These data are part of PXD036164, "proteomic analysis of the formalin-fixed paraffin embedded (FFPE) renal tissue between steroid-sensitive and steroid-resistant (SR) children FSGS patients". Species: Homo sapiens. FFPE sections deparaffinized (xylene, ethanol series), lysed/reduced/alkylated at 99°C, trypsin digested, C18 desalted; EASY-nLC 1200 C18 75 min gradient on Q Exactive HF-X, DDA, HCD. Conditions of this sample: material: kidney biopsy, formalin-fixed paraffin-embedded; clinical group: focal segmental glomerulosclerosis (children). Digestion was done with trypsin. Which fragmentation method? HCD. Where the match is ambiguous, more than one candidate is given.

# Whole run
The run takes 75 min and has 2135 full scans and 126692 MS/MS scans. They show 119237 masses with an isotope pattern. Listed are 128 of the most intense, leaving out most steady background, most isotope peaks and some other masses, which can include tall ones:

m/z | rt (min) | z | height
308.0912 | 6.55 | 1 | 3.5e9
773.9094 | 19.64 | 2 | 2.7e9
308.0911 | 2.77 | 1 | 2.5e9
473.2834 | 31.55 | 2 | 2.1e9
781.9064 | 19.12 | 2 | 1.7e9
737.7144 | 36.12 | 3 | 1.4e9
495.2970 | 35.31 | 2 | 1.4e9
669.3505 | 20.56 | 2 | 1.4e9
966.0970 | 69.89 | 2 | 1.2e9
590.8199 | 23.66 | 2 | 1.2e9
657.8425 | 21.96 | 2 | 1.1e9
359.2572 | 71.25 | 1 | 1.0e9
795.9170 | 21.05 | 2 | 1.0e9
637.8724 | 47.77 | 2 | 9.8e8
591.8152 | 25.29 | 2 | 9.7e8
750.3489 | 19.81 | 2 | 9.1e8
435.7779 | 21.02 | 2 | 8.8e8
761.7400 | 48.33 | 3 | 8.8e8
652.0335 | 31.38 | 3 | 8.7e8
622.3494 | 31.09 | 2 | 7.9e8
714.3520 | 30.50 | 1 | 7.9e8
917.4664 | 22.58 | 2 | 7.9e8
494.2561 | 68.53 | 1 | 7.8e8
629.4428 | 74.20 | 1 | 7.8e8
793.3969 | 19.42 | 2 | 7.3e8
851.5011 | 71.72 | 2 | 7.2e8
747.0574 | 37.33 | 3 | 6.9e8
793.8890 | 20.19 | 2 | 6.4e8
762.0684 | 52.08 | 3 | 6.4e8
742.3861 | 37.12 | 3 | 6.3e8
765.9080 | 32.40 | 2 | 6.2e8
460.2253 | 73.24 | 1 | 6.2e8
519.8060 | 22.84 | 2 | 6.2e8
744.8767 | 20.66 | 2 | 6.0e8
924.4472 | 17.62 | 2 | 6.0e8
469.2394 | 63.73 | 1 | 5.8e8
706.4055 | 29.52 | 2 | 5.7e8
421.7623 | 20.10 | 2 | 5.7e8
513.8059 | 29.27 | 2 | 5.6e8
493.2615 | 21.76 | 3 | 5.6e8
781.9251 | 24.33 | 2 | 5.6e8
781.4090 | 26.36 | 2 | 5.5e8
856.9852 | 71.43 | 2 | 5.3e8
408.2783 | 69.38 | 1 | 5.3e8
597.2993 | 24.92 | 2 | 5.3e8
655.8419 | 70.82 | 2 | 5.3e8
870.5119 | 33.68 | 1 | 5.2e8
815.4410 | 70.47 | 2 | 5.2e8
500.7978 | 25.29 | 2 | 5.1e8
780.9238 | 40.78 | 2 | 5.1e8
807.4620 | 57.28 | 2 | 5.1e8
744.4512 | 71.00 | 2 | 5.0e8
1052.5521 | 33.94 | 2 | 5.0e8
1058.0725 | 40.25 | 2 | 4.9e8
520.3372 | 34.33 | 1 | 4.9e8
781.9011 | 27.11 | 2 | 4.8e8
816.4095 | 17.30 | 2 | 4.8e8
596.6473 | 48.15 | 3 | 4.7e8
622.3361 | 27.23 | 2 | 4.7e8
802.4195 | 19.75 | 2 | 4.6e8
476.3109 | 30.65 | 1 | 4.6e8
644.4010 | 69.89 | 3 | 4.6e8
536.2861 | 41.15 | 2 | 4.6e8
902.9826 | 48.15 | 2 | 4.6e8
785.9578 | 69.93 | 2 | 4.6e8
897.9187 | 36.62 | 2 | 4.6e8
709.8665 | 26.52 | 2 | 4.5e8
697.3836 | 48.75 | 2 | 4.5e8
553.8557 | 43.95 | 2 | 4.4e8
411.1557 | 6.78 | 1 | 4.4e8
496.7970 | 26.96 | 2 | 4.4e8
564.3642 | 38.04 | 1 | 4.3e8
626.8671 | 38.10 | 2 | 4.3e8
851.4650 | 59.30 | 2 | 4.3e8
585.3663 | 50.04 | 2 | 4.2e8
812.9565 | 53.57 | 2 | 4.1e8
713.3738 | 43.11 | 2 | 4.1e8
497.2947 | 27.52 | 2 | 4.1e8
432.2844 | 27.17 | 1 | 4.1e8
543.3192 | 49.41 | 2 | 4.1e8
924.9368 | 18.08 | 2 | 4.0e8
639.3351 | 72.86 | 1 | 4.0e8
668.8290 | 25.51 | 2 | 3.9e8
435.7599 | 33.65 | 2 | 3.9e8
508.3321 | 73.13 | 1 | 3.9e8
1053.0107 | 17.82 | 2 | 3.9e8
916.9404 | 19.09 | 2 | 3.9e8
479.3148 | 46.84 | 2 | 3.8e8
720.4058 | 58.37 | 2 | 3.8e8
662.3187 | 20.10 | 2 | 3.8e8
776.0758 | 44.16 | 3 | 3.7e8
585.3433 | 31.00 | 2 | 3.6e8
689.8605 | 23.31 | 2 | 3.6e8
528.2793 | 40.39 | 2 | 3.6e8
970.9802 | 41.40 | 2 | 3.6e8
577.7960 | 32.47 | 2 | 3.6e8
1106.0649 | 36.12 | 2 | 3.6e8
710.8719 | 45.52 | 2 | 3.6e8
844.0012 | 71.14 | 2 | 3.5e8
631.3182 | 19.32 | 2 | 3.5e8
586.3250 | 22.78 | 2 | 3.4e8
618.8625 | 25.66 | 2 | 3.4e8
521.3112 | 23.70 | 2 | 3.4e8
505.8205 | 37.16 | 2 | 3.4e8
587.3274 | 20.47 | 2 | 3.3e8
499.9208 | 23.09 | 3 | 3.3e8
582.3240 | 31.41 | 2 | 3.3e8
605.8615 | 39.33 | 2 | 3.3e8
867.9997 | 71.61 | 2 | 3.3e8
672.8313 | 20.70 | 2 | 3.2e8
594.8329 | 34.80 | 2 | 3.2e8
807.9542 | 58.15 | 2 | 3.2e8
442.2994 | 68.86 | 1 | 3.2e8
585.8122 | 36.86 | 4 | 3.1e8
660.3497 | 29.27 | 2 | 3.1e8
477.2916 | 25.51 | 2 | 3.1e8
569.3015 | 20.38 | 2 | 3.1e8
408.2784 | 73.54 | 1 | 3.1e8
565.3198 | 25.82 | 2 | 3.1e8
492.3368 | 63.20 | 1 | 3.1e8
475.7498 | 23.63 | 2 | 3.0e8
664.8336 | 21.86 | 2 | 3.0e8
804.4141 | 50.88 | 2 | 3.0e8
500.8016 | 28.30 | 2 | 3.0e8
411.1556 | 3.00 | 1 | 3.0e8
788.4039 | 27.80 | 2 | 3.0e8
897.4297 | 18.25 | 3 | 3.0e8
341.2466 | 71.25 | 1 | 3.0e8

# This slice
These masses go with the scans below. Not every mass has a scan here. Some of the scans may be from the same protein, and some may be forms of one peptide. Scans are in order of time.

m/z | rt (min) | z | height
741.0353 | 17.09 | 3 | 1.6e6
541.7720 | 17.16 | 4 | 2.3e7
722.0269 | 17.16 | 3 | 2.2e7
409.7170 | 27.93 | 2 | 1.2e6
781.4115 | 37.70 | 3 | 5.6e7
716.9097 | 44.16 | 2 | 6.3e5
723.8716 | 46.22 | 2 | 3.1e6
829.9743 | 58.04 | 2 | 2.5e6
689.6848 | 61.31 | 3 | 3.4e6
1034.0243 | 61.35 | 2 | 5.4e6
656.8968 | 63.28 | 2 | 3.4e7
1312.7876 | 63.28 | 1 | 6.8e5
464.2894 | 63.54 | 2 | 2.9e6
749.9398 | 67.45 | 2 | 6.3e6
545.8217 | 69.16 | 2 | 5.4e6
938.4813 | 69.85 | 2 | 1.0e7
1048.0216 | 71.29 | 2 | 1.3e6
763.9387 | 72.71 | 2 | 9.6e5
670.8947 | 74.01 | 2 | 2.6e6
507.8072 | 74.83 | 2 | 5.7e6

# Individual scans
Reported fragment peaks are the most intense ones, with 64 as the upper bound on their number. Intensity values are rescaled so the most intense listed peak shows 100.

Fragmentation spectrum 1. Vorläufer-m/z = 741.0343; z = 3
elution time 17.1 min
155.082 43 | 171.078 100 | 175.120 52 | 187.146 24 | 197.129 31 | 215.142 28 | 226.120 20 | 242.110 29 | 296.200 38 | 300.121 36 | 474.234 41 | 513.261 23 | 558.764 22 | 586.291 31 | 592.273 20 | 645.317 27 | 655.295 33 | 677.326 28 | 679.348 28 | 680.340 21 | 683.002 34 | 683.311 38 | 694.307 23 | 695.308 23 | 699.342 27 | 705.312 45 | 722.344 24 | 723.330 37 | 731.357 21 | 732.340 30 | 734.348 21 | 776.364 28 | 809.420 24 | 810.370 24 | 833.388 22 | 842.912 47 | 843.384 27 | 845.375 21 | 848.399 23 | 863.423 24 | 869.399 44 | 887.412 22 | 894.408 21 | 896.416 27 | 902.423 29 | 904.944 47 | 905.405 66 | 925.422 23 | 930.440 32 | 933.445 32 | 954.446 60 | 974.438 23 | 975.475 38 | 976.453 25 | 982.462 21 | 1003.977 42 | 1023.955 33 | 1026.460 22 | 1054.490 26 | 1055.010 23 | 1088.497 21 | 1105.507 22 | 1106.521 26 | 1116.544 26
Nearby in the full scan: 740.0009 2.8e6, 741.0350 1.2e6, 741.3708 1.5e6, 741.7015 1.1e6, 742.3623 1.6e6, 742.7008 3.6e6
Putative IDs:
* ITVVAGEHNIEETEH(cam)TEQK | doubtful, 30%
Source protein: Coagulation factor IX (F9, P00740), if the peptide is right
Assignments:
| m/z | ion |
|---|---|
| 954.446 | y(16)++ |
| 869.399 | y(14)++ |
| 1003.977 | y(17)++ |
| 296.200 | b(3)-H2O |
| 197.129 | b(2)-H2O |
| 215.142 | b(2) |
| 776.364 | y(12)++ |
| 699.342 | y(5) |
| 1054.490 | y(18)++ |
| 187.146 | a(2) |
| 810.370 | y(6)-H2O |

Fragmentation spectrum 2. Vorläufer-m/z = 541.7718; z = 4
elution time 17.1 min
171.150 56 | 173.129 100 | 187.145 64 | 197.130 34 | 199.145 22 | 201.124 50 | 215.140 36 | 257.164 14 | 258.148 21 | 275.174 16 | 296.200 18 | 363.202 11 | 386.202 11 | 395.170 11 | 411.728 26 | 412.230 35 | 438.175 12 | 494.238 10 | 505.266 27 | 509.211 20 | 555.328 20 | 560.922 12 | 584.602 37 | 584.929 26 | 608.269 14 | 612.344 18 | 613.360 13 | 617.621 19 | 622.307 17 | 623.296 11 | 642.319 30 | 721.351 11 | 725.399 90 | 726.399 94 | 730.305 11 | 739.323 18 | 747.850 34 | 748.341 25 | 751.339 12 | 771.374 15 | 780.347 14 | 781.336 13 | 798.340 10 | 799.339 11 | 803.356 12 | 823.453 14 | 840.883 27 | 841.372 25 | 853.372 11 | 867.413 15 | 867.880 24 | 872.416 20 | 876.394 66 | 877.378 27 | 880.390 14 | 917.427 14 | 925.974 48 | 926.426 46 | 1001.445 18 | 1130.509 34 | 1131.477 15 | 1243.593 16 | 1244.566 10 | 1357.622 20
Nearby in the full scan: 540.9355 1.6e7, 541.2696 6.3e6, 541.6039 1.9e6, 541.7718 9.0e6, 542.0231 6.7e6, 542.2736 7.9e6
Putative IDs:
* ITVVAGEHNIEETEHTEQK | confident, 99%
Source protein: Coagulation factor IX (F9, P00740)
Assignments:
| m/z | ion |
|---|---|
| 876.394 | y(15)++ |
| 187.145 | a(2) |
| 584.602 | y(15)+++ |
| 215.140 | b(2) |
| 1130.509 | y(9) |
| 747.850 | y(12)++ |
| 197.130 | b(2)-H2O |
| 642.319 | y(5) |
| 840.883 | y(14)++ |
| 505.266 | y(4) |
| 867.880 | y(15)-NH3++ |
| 258.148 | y(2)-NH3 |
| 872.416 | y(7) |
| 1357.622 | y(11) |
| 617.621 | y(16)+++ |
| 296.200 | b(3)-H2O |
| 1001.445 | y(8) |
| 739.323 | y(12)-NH3++ |
| 622.307 | y(10)++ |
| 1243.593 | y(10) |
| 275.174 | y(2) |
| 771.374 | y(6) |
| 257.164 | y(2)-H2O |
| 917.427 | y(16)-NH3++ |
| 438.175 | internal GEHN |
| 803.356 | y(13)-H2O++ |
| 560.922 | y(14)+++ |
| 395.170 | internal AGEH |
| 386.202 | y(3)-H2O |
| 494.238 | internal EHNI |

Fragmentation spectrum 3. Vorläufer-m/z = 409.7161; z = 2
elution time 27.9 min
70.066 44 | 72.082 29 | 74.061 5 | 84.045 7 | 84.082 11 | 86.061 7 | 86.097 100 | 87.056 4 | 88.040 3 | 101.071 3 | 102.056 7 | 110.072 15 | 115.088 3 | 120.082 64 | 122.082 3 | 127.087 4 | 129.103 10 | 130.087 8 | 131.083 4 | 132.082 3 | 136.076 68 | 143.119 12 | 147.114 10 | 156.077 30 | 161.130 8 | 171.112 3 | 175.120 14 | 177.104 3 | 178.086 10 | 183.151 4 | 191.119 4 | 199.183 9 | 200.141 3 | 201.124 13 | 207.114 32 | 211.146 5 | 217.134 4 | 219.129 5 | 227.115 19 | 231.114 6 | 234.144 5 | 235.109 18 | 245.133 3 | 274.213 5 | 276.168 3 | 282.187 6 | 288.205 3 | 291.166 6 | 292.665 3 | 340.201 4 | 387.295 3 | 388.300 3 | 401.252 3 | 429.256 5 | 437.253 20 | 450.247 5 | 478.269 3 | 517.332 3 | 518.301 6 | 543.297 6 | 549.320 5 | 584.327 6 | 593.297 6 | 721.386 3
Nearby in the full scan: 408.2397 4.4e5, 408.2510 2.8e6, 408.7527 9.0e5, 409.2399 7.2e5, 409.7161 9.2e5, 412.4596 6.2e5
Putative IDs:
* YAFPLAH | fairly confident, 95%
Source protein: Myotubularin (MTM1, Q13496)
Assignments:
| m/z | ion |
|---|---|
| 86.097 | imm. L/I |
| 136.076 | imm. Y |
| 120.082 | imm. F |
| 70.066 | imm. P |
| 207.114 | a(2) |
| 156.077 | y(1) |
| 437.253 | y(4) |
| 227.115 | y(2) |
| 235.109 | b(2) |
| 110.072 | imm. H |
| 584.327 | y(5) |
| 211.146 | internal PL |
| 219.129 | y(4)++ |
| 340.201 | y(3) |
| 183.151 | internal PL-CO |
| 292.665 | y(5)++ |

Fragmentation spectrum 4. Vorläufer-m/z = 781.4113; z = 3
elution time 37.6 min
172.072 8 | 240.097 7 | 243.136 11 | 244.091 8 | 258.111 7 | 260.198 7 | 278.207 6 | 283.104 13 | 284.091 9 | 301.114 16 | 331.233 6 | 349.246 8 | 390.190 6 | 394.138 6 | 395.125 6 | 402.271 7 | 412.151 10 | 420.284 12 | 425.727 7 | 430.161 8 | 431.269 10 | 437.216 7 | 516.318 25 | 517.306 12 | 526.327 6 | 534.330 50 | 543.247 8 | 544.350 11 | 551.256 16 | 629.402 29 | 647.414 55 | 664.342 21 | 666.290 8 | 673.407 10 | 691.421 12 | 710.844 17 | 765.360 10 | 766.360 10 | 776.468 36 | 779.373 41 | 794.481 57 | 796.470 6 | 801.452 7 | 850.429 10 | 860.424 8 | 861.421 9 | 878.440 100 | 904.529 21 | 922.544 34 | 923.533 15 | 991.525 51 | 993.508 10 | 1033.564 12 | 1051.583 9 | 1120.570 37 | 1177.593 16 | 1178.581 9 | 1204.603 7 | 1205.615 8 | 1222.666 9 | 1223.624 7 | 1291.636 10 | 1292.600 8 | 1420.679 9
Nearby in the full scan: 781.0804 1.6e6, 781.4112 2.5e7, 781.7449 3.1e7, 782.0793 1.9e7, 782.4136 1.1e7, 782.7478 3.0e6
Putative IDs: no peptide assigned

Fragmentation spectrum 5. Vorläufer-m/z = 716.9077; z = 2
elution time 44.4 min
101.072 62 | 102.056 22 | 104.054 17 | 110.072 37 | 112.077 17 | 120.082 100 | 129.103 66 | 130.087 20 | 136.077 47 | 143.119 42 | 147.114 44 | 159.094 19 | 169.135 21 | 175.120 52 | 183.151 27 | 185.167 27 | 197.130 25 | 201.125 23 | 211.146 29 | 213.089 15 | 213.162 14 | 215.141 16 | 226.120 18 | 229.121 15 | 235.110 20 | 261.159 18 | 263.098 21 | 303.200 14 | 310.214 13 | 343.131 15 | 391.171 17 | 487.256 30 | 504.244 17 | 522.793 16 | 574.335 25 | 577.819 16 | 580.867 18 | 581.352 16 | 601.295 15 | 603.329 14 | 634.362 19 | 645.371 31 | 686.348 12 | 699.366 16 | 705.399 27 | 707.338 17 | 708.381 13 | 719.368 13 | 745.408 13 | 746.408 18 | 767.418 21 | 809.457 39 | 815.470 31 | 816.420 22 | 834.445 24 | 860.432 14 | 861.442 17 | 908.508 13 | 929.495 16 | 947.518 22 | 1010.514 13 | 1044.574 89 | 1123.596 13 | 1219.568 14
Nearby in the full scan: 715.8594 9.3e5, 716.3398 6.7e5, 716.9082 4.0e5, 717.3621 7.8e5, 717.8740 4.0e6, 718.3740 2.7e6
Putative IDs:
* IPVLSWIHPENK | confident, 99%
Source protein: Myotubularin (MTM1, Q13496)
Assignments:
| m/z | ion |
|---|---|
| 129.103 | y(1)-H2O |
| 147.114 | y(1) |
| 110.072 | imm. H |
| 487.256 | y(4) |
| 211.146 | b(2) |
| 183.151 | a(2) |
| 102.056 | imm. E |
| 130.087 | y(1)-NH3 |
| 159.094 | imm. W |
| 261.159 | y(2) |
| 577.819 | b(10)-H2O++ |
| 603.329 | y(10)-NH3++ |
| 310.214 | b(3) |
| 1010.514 | y(8) |
| 708.381 | precursor-NH3++ |
| 1123.596 | y(9) |

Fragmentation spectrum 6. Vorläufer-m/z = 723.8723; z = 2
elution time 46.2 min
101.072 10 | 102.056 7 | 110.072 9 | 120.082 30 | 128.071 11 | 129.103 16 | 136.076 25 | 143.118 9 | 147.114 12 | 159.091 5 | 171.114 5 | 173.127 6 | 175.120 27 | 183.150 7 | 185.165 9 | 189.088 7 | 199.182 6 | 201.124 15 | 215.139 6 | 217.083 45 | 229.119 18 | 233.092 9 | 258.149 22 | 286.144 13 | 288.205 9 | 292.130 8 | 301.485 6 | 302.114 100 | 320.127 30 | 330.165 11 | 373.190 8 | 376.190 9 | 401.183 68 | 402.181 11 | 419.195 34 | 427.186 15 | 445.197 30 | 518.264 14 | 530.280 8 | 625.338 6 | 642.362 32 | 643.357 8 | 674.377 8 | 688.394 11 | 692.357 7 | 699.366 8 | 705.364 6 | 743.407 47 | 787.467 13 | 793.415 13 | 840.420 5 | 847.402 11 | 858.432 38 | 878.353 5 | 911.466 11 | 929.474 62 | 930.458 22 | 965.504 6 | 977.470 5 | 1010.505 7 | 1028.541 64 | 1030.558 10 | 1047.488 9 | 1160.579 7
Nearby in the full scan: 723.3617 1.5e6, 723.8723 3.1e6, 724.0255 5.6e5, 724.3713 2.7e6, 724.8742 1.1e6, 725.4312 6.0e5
Putative IDs:
* (fo)-GFSVVADTPELQR | fairly confident, 85%
Source protein: LIM and SH3 domain protein 1 (LASP1, Q14847)
Assignments:
| m/z | ion |
|---|---|
| 302.114 | b(3)-H2O |
| 401.183 | b(4)-H2O |
| 1028.541 | y(9) |
| 929.474 | y(8) |
| 743.407 | y(6) |
| 217.083 | internal DT |
| 858.432 | y(7) |
| 419.195 | b(4) |
| 642.362 | y(5) |
| 320.127 | b(3) |
| 120.082 | imm. F |
| 175.120 | y(1) |
| 518.264 | b(5) |
| 911.466 | y(8)-H2O |
| 101.072 | imm. Q |
| 143.118 | internal VA-CO |
| 233.092 | b(2) |
| 292.130 | a(3) |
| 102.056 | imm. E |
| 189.088 | internal DT-CO |
| 625.338 | y(5)-NH3 |
| 840.420 | y(7)-H2O |
| 171.114 | internal VA |

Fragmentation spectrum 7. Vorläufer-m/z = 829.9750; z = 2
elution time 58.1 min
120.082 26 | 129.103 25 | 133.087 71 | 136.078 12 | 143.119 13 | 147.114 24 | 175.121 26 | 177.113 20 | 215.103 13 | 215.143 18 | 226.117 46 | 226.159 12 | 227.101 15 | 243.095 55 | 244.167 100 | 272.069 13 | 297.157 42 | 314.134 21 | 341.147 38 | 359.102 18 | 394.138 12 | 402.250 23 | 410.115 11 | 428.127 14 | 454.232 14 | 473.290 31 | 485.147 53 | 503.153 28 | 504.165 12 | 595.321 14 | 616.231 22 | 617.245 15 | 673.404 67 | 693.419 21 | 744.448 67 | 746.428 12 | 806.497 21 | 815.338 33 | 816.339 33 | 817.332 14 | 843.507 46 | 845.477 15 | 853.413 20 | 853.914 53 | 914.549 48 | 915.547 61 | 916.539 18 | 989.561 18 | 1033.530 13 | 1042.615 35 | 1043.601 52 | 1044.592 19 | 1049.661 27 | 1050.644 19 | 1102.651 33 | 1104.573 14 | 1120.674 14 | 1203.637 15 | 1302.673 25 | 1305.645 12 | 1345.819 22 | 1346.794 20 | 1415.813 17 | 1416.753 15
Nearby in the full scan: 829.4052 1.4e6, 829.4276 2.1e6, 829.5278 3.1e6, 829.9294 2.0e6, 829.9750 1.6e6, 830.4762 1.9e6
Putative IDs:
* (fo)-DVAPQAPVHFLVIPK | leaning, 75%
Source protein: Adenosine 5'-monophosphoramidase HINT2 (HINT2, Q9BX68), if the peptide is right
Assignments:
| m/z | ion |
|---|---|
| 244.167 | y(2) |
| 673.404 | y(12)++ |
| 243.095 | b(2) |
| 297.157 | internal APQ |
| 1049.661 | y(9) |
| 120.082 | imm. F |
| 129.103 | y(1)-H2O |
| 1302.673 | b(12) |
| 147.114 | y(1) |
| 1345.819 | y(12) |
| 314.134 | b(3) |
| 1203.637 | b(11) |
| 1120.674 | y(10) |
| 215.103 | a(2) |

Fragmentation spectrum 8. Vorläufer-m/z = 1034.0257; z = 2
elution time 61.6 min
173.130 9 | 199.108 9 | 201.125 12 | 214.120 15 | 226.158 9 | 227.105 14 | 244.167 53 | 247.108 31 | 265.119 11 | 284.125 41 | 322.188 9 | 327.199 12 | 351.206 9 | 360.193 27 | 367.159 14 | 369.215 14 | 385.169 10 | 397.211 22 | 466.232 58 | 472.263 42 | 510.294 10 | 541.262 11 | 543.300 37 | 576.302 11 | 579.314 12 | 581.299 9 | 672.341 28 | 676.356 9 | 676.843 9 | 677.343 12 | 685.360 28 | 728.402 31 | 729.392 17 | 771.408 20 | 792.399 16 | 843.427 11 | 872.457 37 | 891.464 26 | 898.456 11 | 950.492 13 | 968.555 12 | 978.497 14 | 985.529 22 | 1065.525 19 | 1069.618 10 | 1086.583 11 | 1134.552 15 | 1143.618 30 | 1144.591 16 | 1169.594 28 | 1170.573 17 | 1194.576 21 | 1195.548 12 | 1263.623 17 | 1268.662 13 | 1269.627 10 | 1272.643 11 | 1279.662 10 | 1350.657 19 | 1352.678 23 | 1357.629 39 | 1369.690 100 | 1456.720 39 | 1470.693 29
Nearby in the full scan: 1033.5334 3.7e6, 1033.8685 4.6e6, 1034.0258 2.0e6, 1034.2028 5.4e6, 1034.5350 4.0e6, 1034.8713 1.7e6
Putative IDs:
* SLPADILYEDQQC(cam)LVFR | confident, 99%
Source protein: Adenosine 5'-monophosphoramidase HINT2 (HINT2, Q9BX68)
Assignments:
| m/z | ion |
|---|---|
| 466.232 | b(5)-H2O |
| 284.125 | internal PAD |
| 1357.629 | y(10) |
| 1470.693 | y(11) |
| 397.211 | internal LPAD |
| 1194.576 | y(9) |
| 1065.525 | y(8) |
| 792.399 | y(12)++ |
| 369.215 | b(4) |
| 950.492 | y(7) |
| 201.125 | b(2) |
| 677.343 | y(5)-NH3 |
| 579.314 | b(6)-H2O |
| 510.294 | internal PADIL |
| 351.206 | b(4)-H2O |
| 173.130 | a(2) |
| 322.188 | y(2) |
Likely co-fragmented peptide: YTLPPGVDPTQVSSSLSPEGTLTVEAPMPK [z=3] - y(2) 244.167, b(2) 265.119, y(4) 472.263, y(5) 543.300, y(6) 672.341, b(7) 728.402, y(7) 771.408, b(8) 843.427, y(8) 872.457, y(11) 1143.618, b(11) 1169.594, b(12) 1268.662

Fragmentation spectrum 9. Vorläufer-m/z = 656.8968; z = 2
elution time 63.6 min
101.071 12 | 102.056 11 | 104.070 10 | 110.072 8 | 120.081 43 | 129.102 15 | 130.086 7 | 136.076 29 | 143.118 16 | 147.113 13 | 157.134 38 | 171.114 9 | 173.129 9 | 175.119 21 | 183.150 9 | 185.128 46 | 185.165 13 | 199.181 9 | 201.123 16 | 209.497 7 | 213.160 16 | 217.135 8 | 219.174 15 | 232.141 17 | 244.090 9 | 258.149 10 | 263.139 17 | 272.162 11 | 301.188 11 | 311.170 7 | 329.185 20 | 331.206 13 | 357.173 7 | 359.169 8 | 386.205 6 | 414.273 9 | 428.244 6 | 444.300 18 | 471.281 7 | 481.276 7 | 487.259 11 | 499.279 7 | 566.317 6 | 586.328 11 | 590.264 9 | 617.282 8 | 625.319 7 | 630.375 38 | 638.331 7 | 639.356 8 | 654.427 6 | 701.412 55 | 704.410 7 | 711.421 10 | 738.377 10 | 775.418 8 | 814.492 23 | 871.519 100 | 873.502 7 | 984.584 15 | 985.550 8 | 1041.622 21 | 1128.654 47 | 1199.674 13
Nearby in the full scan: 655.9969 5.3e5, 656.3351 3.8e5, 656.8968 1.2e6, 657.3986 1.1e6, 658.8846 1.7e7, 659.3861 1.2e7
Putative IDs:
* IASGLGLAWIVGR | confident, 99%
Source protein: Glutathione S-transferase 3, mitochondrial (MGST3, O14880)
Assignments:
| m/z | ion |
|---|---|
| 871.519 | y(8) |
| 701.412 | y(6) |
| 1128.654 | y(11) |
| 185.128 | b(2) |
| 630.375 | y(5) |
| 157.134 | a(2) |
| 814.492 | y(7) |
| 1041.622 | y(10) |
| 175.119 | y(1) |
| 329.185 | b(4) |
| 444.300 | y(4) |
| 232.141 | y(2) |
| 213.160 | internal IV |
| 143.118 | internal GL-CO |
| 984.584 | y(9) |
| 185.165 | internal IV-CO |
| 331.206 | y(3) |
| 1199.674 | y(12) |
| 272.162 | b(3) |
| 301.188 | a(4) |
| 171.114 | internal GL |
| 499.279 | b(6) |
| 481.276 | b(6)-H2O |
| 311.170 | b(4)-H2O |

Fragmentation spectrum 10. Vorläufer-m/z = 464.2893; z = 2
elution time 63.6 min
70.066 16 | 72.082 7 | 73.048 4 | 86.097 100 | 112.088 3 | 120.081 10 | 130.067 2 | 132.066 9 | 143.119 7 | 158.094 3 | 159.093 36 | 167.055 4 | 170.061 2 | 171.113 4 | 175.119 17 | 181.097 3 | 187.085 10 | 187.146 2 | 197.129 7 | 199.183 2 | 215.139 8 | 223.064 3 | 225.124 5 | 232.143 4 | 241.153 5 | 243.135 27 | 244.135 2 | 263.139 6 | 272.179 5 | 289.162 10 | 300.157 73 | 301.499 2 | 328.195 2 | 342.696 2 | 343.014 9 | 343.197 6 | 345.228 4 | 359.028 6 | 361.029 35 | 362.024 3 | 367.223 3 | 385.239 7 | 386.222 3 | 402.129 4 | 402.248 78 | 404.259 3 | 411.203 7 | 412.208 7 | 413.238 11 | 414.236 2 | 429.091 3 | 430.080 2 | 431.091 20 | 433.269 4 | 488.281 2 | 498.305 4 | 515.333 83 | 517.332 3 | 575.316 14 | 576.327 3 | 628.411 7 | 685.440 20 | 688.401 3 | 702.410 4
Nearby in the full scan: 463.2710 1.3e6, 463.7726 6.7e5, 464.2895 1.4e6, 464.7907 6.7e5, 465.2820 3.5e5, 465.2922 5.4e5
Putative IDs:
* (fo)-TLGILGLGR | tentative, 60%
* (fo)-TLGIIGLGR | doubtful, 25%
Source protein: D-3-phosphoglycerate dehydrogenase (PHGDH, O43175) (or a close relative)
Assignments for the leading candidate:
| m/z | ion |
|---|---|
| 86.097 | imm. L/I |
| 515.333 | y(5) |
| 402.248 | y(4) |
| 300.157 | b(3) |
| 243.135 | b(2) |
| 685.440 | y(7) |
| 175.119 | y(1) |
| 413.238 | b(4) |
| 215.139 | a(2) |
| 143.119 | internal LG-CO |
| 628.411 | y(6) |
| 225.124 | b(2)-H2O |
| 171.113 | internal LG |
| 232.143 | y(2) |
| 345.228 | y(3) |
| 498.305 | y(5)-NH3 |
| 158.094 | y(1)-NH3 |
| 112.088 | imm. R-NH3 |
| 328.195 | y(3)-NH3 |

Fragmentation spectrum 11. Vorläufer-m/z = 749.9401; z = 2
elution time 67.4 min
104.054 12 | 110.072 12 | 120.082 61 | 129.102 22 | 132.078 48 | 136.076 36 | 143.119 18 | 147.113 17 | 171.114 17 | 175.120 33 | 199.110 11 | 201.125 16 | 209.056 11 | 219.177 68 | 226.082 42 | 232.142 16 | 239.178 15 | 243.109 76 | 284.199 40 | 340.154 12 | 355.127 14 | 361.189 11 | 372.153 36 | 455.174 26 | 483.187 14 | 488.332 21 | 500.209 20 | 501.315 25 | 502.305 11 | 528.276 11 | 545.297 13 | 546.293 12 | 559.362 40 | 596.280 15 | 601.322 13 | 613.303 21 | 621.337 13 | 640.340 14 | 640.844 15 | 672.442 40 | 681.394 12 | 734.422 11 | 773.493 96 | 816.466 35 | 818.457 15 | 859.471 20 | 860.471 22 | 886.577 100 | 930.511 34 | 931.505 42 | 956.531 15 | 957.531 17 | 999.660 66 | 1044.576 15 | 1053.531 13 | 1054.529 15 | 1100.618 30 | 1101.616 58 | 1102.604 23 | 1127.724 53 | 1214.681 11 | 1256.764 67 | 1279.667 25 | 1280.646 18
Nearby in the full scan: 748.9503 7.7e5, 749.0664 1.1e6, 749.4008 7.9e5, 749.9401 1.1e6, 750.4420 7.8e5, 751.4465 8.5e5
Putative IDs:
* NQEQLLTLASILR | confident, 99%
Source protein: Heme-binding protein 2 (HEBP2, Q9Y5Z4)
Assignments:
| m/z | ion |
|---|---|
| 886.577 | y(8) |
| 773.493 | y(7) |
| 243.109 | b(2) |
| 1256.764 | y(11) |
| 999.660 | y(9) |
| 1127.724 | y(10) |
| 226.082 | b(2)-NH3 |
| 559.362 | y(5) |
| 672.442 | y(6) |
| 372.153 | b(3) |
| 175.120 | y(1) |
| 613.303 | b(5) |
| 500.209 | b(4) |
| 201.125 | internal SI |
| 355.127 | b(3)-NH3 |
| 483.187 | b(4)-NH3 |
Likely co-fragmented peptide: LGLLGLANSLAIEGR [z=2] - b(2) 171.114, y(2) 232.142, b(3) 284.199, y(8) 859.471, y(9) 930.511, y(11) 1100.618

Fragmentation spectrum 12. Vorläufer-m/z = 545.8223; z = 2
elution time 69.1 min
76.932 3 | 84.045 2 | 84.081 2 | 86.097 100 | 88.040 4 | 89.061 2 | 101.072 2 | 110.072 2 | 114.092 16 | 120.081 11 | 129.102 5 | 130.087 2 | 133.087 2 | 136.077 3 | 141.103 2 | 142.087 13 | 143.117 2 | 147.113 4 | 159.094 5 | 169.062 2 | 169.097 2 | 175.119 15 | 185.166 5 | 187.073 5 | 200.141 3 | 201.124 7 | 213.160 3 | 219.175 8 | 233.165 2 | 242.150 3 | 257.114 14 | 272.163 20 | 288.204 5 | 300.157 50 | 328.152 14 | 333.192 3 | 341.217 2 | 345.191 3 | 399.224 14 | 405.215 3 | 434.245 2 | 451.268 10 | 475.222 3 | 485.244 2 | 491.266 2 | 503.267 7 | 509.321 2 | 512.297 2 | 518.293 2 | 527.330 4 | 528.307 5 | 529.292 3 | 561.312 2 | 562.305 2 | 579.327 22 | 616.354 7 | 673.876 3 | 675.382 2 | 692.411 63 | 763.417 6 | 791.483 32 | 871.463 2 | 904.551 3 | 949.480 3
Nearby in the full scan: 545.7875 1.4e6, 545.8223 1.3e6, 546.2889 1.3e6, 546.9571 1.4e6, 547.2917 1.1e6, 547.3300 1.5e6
Putative IDs:
* (fo)-SALVLQYLR | fairly confident, 90%
Source protein: Coagulation factor IX (F9, P00740)
Assignments:
| m/z | ion |
|---|---|
| 86.097 | imm. L/I |
| 692.411 | y(5) |
| 300.157 | b(3) |
| 791.483 | y(6) |
| 579.327 | y(4) |
| 272.163 | a(3) |
| 175.119 | y(1) |
| 399.224 | b(4) |
| 451.268 | y(3) |
| 185.166 | internal LV-CO |
| 187.073 | b(2) |
| 288.204 | y(2) |
| 88.040 | a(1) |
| 213.160 | internal LV |
| 242.150 | internal LQ |
| 136.077 | imm. Y |
| 405.215 | internal LQY |
| 562.305 | y(4)-NH3 |
| 434.245 | y(3)-NH3 |
| 101.072 | imm. Q |
| 675.382 | y(5)-NH3 |
| 561.312 | y(4)-H2O |
| 341.217 | internal VLQ |
| 169.062 | b(2)-H2O |
| 84.045 | imm. Q-NH3 |

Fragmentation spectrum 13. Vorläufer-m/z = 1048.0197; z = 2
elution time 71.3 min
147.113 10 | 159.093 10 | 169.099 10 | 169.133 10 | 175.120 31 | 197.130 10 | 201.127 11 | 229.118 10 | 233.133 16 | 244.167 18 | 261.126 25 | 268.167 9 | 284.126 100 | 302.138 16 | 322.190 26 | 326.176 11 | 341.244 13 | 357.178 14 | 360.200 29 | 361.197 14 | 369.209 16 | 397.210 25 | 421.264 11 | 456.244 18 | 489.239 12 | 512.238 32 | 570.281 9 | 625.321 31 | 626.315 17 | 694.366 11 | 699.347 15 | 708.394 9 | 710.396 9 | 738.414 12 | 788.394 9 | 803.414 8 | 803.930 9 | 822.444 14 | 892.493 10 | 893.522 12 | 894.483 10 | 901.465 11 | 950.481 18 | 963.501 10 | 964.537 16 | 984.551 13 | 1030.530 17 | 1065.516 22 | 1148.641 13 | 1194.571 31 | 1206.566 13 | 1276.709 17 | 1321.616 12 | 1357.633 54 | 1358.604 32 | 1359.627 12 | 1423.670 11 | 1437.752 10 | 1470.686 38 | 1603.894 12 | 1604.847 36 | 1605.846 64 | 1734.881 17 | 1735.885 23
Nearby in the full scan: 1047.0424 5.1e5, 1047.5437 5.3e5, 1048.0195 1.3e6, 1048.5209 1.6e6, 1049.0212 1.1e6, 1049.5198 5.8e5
Against scan 8, the neutral mass is about 27.99 Da heavier. Recurring here: that scan's y(2), y(7), y(8), y(9), y(10) and y(11). Shifted by that mass: that scan's b(2) to 229.118, b(4) to 397.210.
Putative IDs:
* (fo)-SLPADILYEDQQC(cam)LVFR | fairly confident, 85%
Source protein: Adenosine 5'-monophosphoramidase HINT2 (HINT2, Q9BX68)
Assignments:
| m/z | ion |
|---|---|
| 284.126 | internal PAD |
| 1357.633 | y(10) |
| 1470.686 | y(11) |
| 512.238 | b(5) |
| 1194.571 | y(9) |
| 625.321 | b(6) |
| 175.120 | y(1) |
| 322.190 | y(2) |
| 397.210 | b(4) |
| 1065.516 | y(8) |
| 950.481 | y(7) |
| 822.444 | y(6) |
| 738.414 | b(7) |
| 201.127 | a(2) |
| 326.176 | b(3) |
| 901.465 | b(8) |
| 694.366 | y(5) |
| 229.118 | b(2) |

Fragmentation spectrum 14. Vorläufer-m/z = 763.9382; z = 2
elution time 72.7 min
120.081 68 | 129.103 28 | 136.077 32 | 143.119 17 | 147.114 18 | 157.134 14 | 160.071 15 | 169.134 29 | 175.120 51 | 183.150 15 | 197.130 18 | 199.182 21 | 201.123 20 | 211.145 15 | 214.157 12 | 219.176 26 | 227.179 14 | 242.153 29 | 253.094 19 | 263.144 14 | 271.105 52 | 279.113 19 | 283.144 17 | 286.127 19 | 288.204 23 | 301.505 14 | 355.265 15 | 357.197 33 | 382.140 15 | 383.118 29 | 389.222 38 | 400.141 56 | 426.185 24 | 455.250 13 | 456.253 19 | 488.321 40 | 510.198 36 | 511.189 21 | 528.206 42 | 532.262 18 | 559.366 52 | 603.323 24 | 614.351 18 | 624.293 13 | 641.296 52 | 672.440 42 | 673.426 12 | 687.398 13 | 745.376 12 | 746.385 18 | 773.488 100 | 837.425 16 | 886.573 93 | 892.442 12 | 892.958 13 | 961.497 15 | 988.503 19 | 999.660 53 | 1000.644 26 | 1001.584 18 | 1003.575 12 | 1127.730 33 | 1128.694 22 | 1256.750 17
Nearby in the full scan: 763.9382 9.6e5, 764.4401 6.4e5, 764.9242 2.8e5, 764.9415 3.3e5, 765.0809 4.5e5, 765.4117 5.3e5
Relative to scan 11, the neutral mass is about 28.00 Da heavier. Shared peaks include scan 11's y(1), y(5), y(6), y(7), y(8), y(9), y(10) and y(11). Shifted by that mass: scan 11's b(2) to 271.105, b(3) to 400.141, b(4) to 528.206, b(5) to 641.296.
Putative IDs:
* (fo)-NQEQLLTLASILR | leaning, 80%
Source protein: Heme-binding protein 2 (HEBP2, Q9Y5Z4), if the peptide is right
Assignments:
| m/z | ion |
|---|---|
| 773.488 | y(7) |
| 886.573 | y(8) |
| 400.141 | b(3) |
| 999.660 | y(9) |
| 559.366 | y(5) |
| 641.296 | b(5) |
| 271.105 | b(2) |
| 175.120 | y(1) |
| 672.440 | y(6) |
| 528.206 | b(4) |
| 488.321 | y(4) |
| 510.198 | b(4)-H2O |
| 1127.730 | y(10) |
| 383.118 | b(3)-NH3 |
| 242.153 | internal QL |
| 288.204 | y(2) |
| 201.123 | internal SI |
| 253.094 | b(2)-H2O |
| 1256.750 | y(11) |
| 837.425 | b(7)-H2O |
| 382.140 | b(3)-H2O |
| 214.157 | internal QL-CO |

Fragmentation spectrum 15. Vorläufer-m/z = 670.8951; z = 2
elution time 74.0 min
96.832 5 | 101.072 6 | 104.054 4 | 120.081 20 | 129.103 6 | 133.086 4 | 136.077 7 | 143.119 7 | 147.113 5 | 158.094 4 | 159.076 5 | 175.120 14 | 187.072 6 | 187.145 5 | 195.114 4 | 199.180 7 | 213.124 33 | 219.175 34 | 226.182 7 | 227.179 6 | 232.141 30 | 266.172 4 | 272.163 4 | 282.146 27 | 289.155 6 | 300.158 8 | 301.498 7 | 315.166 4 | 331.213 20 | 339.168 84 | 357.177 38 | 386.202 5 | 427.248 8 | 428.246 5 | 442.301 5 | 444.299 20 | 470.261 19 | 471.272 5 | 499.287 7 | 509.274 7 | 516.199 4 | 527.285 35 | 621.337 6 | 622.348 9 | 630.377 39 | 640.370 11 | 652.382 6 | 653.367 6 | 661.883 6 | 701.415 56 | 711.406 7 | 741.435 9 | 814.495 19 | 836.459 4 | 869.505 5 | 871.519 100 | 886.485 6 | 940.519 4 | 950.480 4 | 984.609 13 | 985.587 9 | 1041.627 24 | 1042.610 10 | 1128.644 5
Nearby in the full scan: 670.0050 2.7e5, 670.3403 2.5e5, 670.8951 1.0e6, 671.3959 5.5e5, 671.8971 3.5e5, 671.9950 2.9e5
Against scan 9, this peptide measures about 28.00 Da heavier. Recurring here: that scan's y(3), y(4), y(5), y(6), y(7), y(8), y(10) and y(11). Shifted by that mass: that scan's b(2) to 213.124, b(3) to 300.158, b(4) to 357.177, b(6) to 527.285.
Putative IDs:
* (fo)-IASGLGLAWIVGR | fairly confident, 90%
Source protein: Glutathione S-transferase 3, mitochondrial (MGST3, O14880)
Assignments:
| m/z | ion |
|---|---|
| 871.519 | y(8) |
| 339.168 | b(4)-H2O |
| 701.415 | y(6) |
| 630.377 | y(5) |
| 357.177 | b(4) |
| 527.285 | b(6) |
| 213.124 | b(2) |
| 232.141 | y(2) |
| 282.146 | b(3)-H2O |
| 1041.627 | y(10) |
| 444.299 | y(4) |
| 331.213 | y(3) |
| 470.261 | b(5) |
| 814.495 | y(7) |
| 175.120 | y(1) |
| 984.609 | y(9) |
| 640.370 | b(7) |
| 622.348 | b(7)-H2O |
| 300.158 | b(3) |
| 509.274 | b(6)-H2O |
| 499.287 | a(6) |
| 711.406 | b(8) |
| 661.883 | precursor-H2O++ |
| 1128.644 | y(11) |
| 159.076 | internal AS |
| 195.114 | b(2)-H2O |
| 272.163 | a(3) |
| 315.166 | internal SGLG |
| 158.094 | y(1)-NH3 |

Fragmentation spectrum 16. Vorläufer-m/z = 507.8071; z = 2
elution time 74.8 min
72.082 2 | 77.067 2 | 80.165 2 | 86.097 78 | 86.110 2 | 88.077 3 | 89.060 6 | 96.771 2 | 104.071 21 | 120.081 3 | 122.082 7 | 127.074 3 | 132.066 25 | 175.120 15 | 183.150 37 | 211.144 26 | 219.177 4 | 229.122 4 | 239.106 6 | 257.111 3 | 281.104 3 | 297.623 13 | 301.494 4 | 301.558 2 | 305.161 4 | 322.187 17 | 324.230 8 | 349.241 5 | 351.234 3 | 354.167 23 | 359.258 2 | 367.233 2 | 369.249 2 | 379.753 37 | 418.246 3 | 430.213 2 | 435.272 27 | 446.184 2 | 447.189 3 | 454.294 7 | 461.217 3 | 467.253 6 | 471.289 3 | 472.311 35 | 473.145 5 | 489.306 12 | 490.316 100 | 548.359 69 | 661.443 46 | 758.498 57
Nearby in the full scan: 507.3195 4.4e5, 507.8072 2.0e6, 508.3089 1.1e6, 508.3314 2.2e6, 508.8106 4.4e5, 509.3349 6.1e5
Putative IDs:
* (fo)-DLPLLLFR | fairly confident, 85%
Source protein: D-3-phosphoglycerate dehydrogenase (PHGDH, O43175)
Assignments:
| m/z | ion |
|---|---|
| 86.097 | imm. L/I |
| 548.359 | y(4) |
| 758.498 | y(6) |
| 661.443 | y(5) |
| 379.753 | y(6)++ |
| 183.150 | internal LP-CO |
| 435.272 | y(3) |
| 211.144 | internal LP |
| 354.167 | b(3) |
| 322.187 | y(2) |
| 175.120 | y(1) |
| 324.230 | internal LPL |
| 239.106 | b(2)-H2O |
| 467.253 | b(4) |
| 229.122 | a(2) |
| 305.161 | y(2)-NH3 |
| 257.111 | b(2) |
| 418.246 | y(3)-NH3 |
| 120.081 | imm. F |

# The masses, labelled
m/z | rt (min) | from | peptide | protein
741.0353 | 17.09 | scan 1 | ITVVAGEHNIEETEH(cam)TEQK (only a guess) | F9, if the peptide is right
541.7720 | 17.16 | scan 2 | ITVVAGEHNIEETEHTEQK | F9
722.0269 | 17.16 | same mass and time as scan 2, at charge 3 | ITVVAGEHNIEETEHTEQK | F9
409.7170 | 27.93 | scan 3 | YAFPLAH | MTM1
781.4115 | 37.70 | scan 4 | unassigned | -
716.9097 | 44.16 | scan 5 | IPVLSWIHPENK | MTM1
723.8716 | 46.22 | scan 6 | (fo)-GFSVVADTPELQR | LASP1
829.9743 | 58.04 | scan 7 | (fo)-DVAPQAPVHFLVIPK (uncertain) | HINT2, if the peptide is right
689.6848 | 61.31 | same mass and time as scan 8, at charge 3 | SLPADILYEDQQC(cam)LVFR | HINT2
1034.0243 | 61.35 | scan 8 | SLPADILYEDQQC(cam)LVFR | HINT2
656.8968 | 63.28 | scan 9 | IASGLGLAWIVGR | MGST3
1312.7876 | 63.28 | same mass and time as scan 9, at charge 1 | IASGLGLAWIVGR | MGST3
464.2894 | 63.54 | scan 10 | (fo)-TLGILGLGR (I or L uncertain) | PHGDH (or a close relative)
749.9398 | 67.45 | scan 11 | NQEQLLTLASILR | HEBP2
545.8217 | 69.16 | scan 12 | (fo)-SALVLQYLR | F9
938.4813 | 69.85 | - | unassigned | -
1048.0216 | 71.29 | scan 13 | (fo)-SLPADILYEDQQC(cam)LVFR | HINT2
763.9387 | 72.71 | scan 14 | (fo)-NQEQLLTLASILR (uncertain) | HEBP2, if the peptide is right
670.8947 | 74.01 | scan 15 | (fo)-IASGLGLAWIVGR | MGST3
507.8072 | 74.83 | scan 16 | (fo)-DLPLLLFR | PHGDH

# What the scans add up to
- Scans 2 and 12: 2 peptides of Coagulation factor IX (F9, P00740). These scans cover residues 275-293 and 365-373 of its 461 residues. Scan 1 may belong here too.
- Scans 3 and 5: 2 peptides of Myotubularin (MTM1, Q13496). These scans cover residues 140-146 and 225-236 of its 603 residues.
- Scans 10 and 16: 2 peptides of D-3-phosphoglycerate dehydrogenase (PHGDH, O43175). These scans cover residues 147-155 and 462-469 of its 533 residues. 1 of the peptides could also come from a close relative.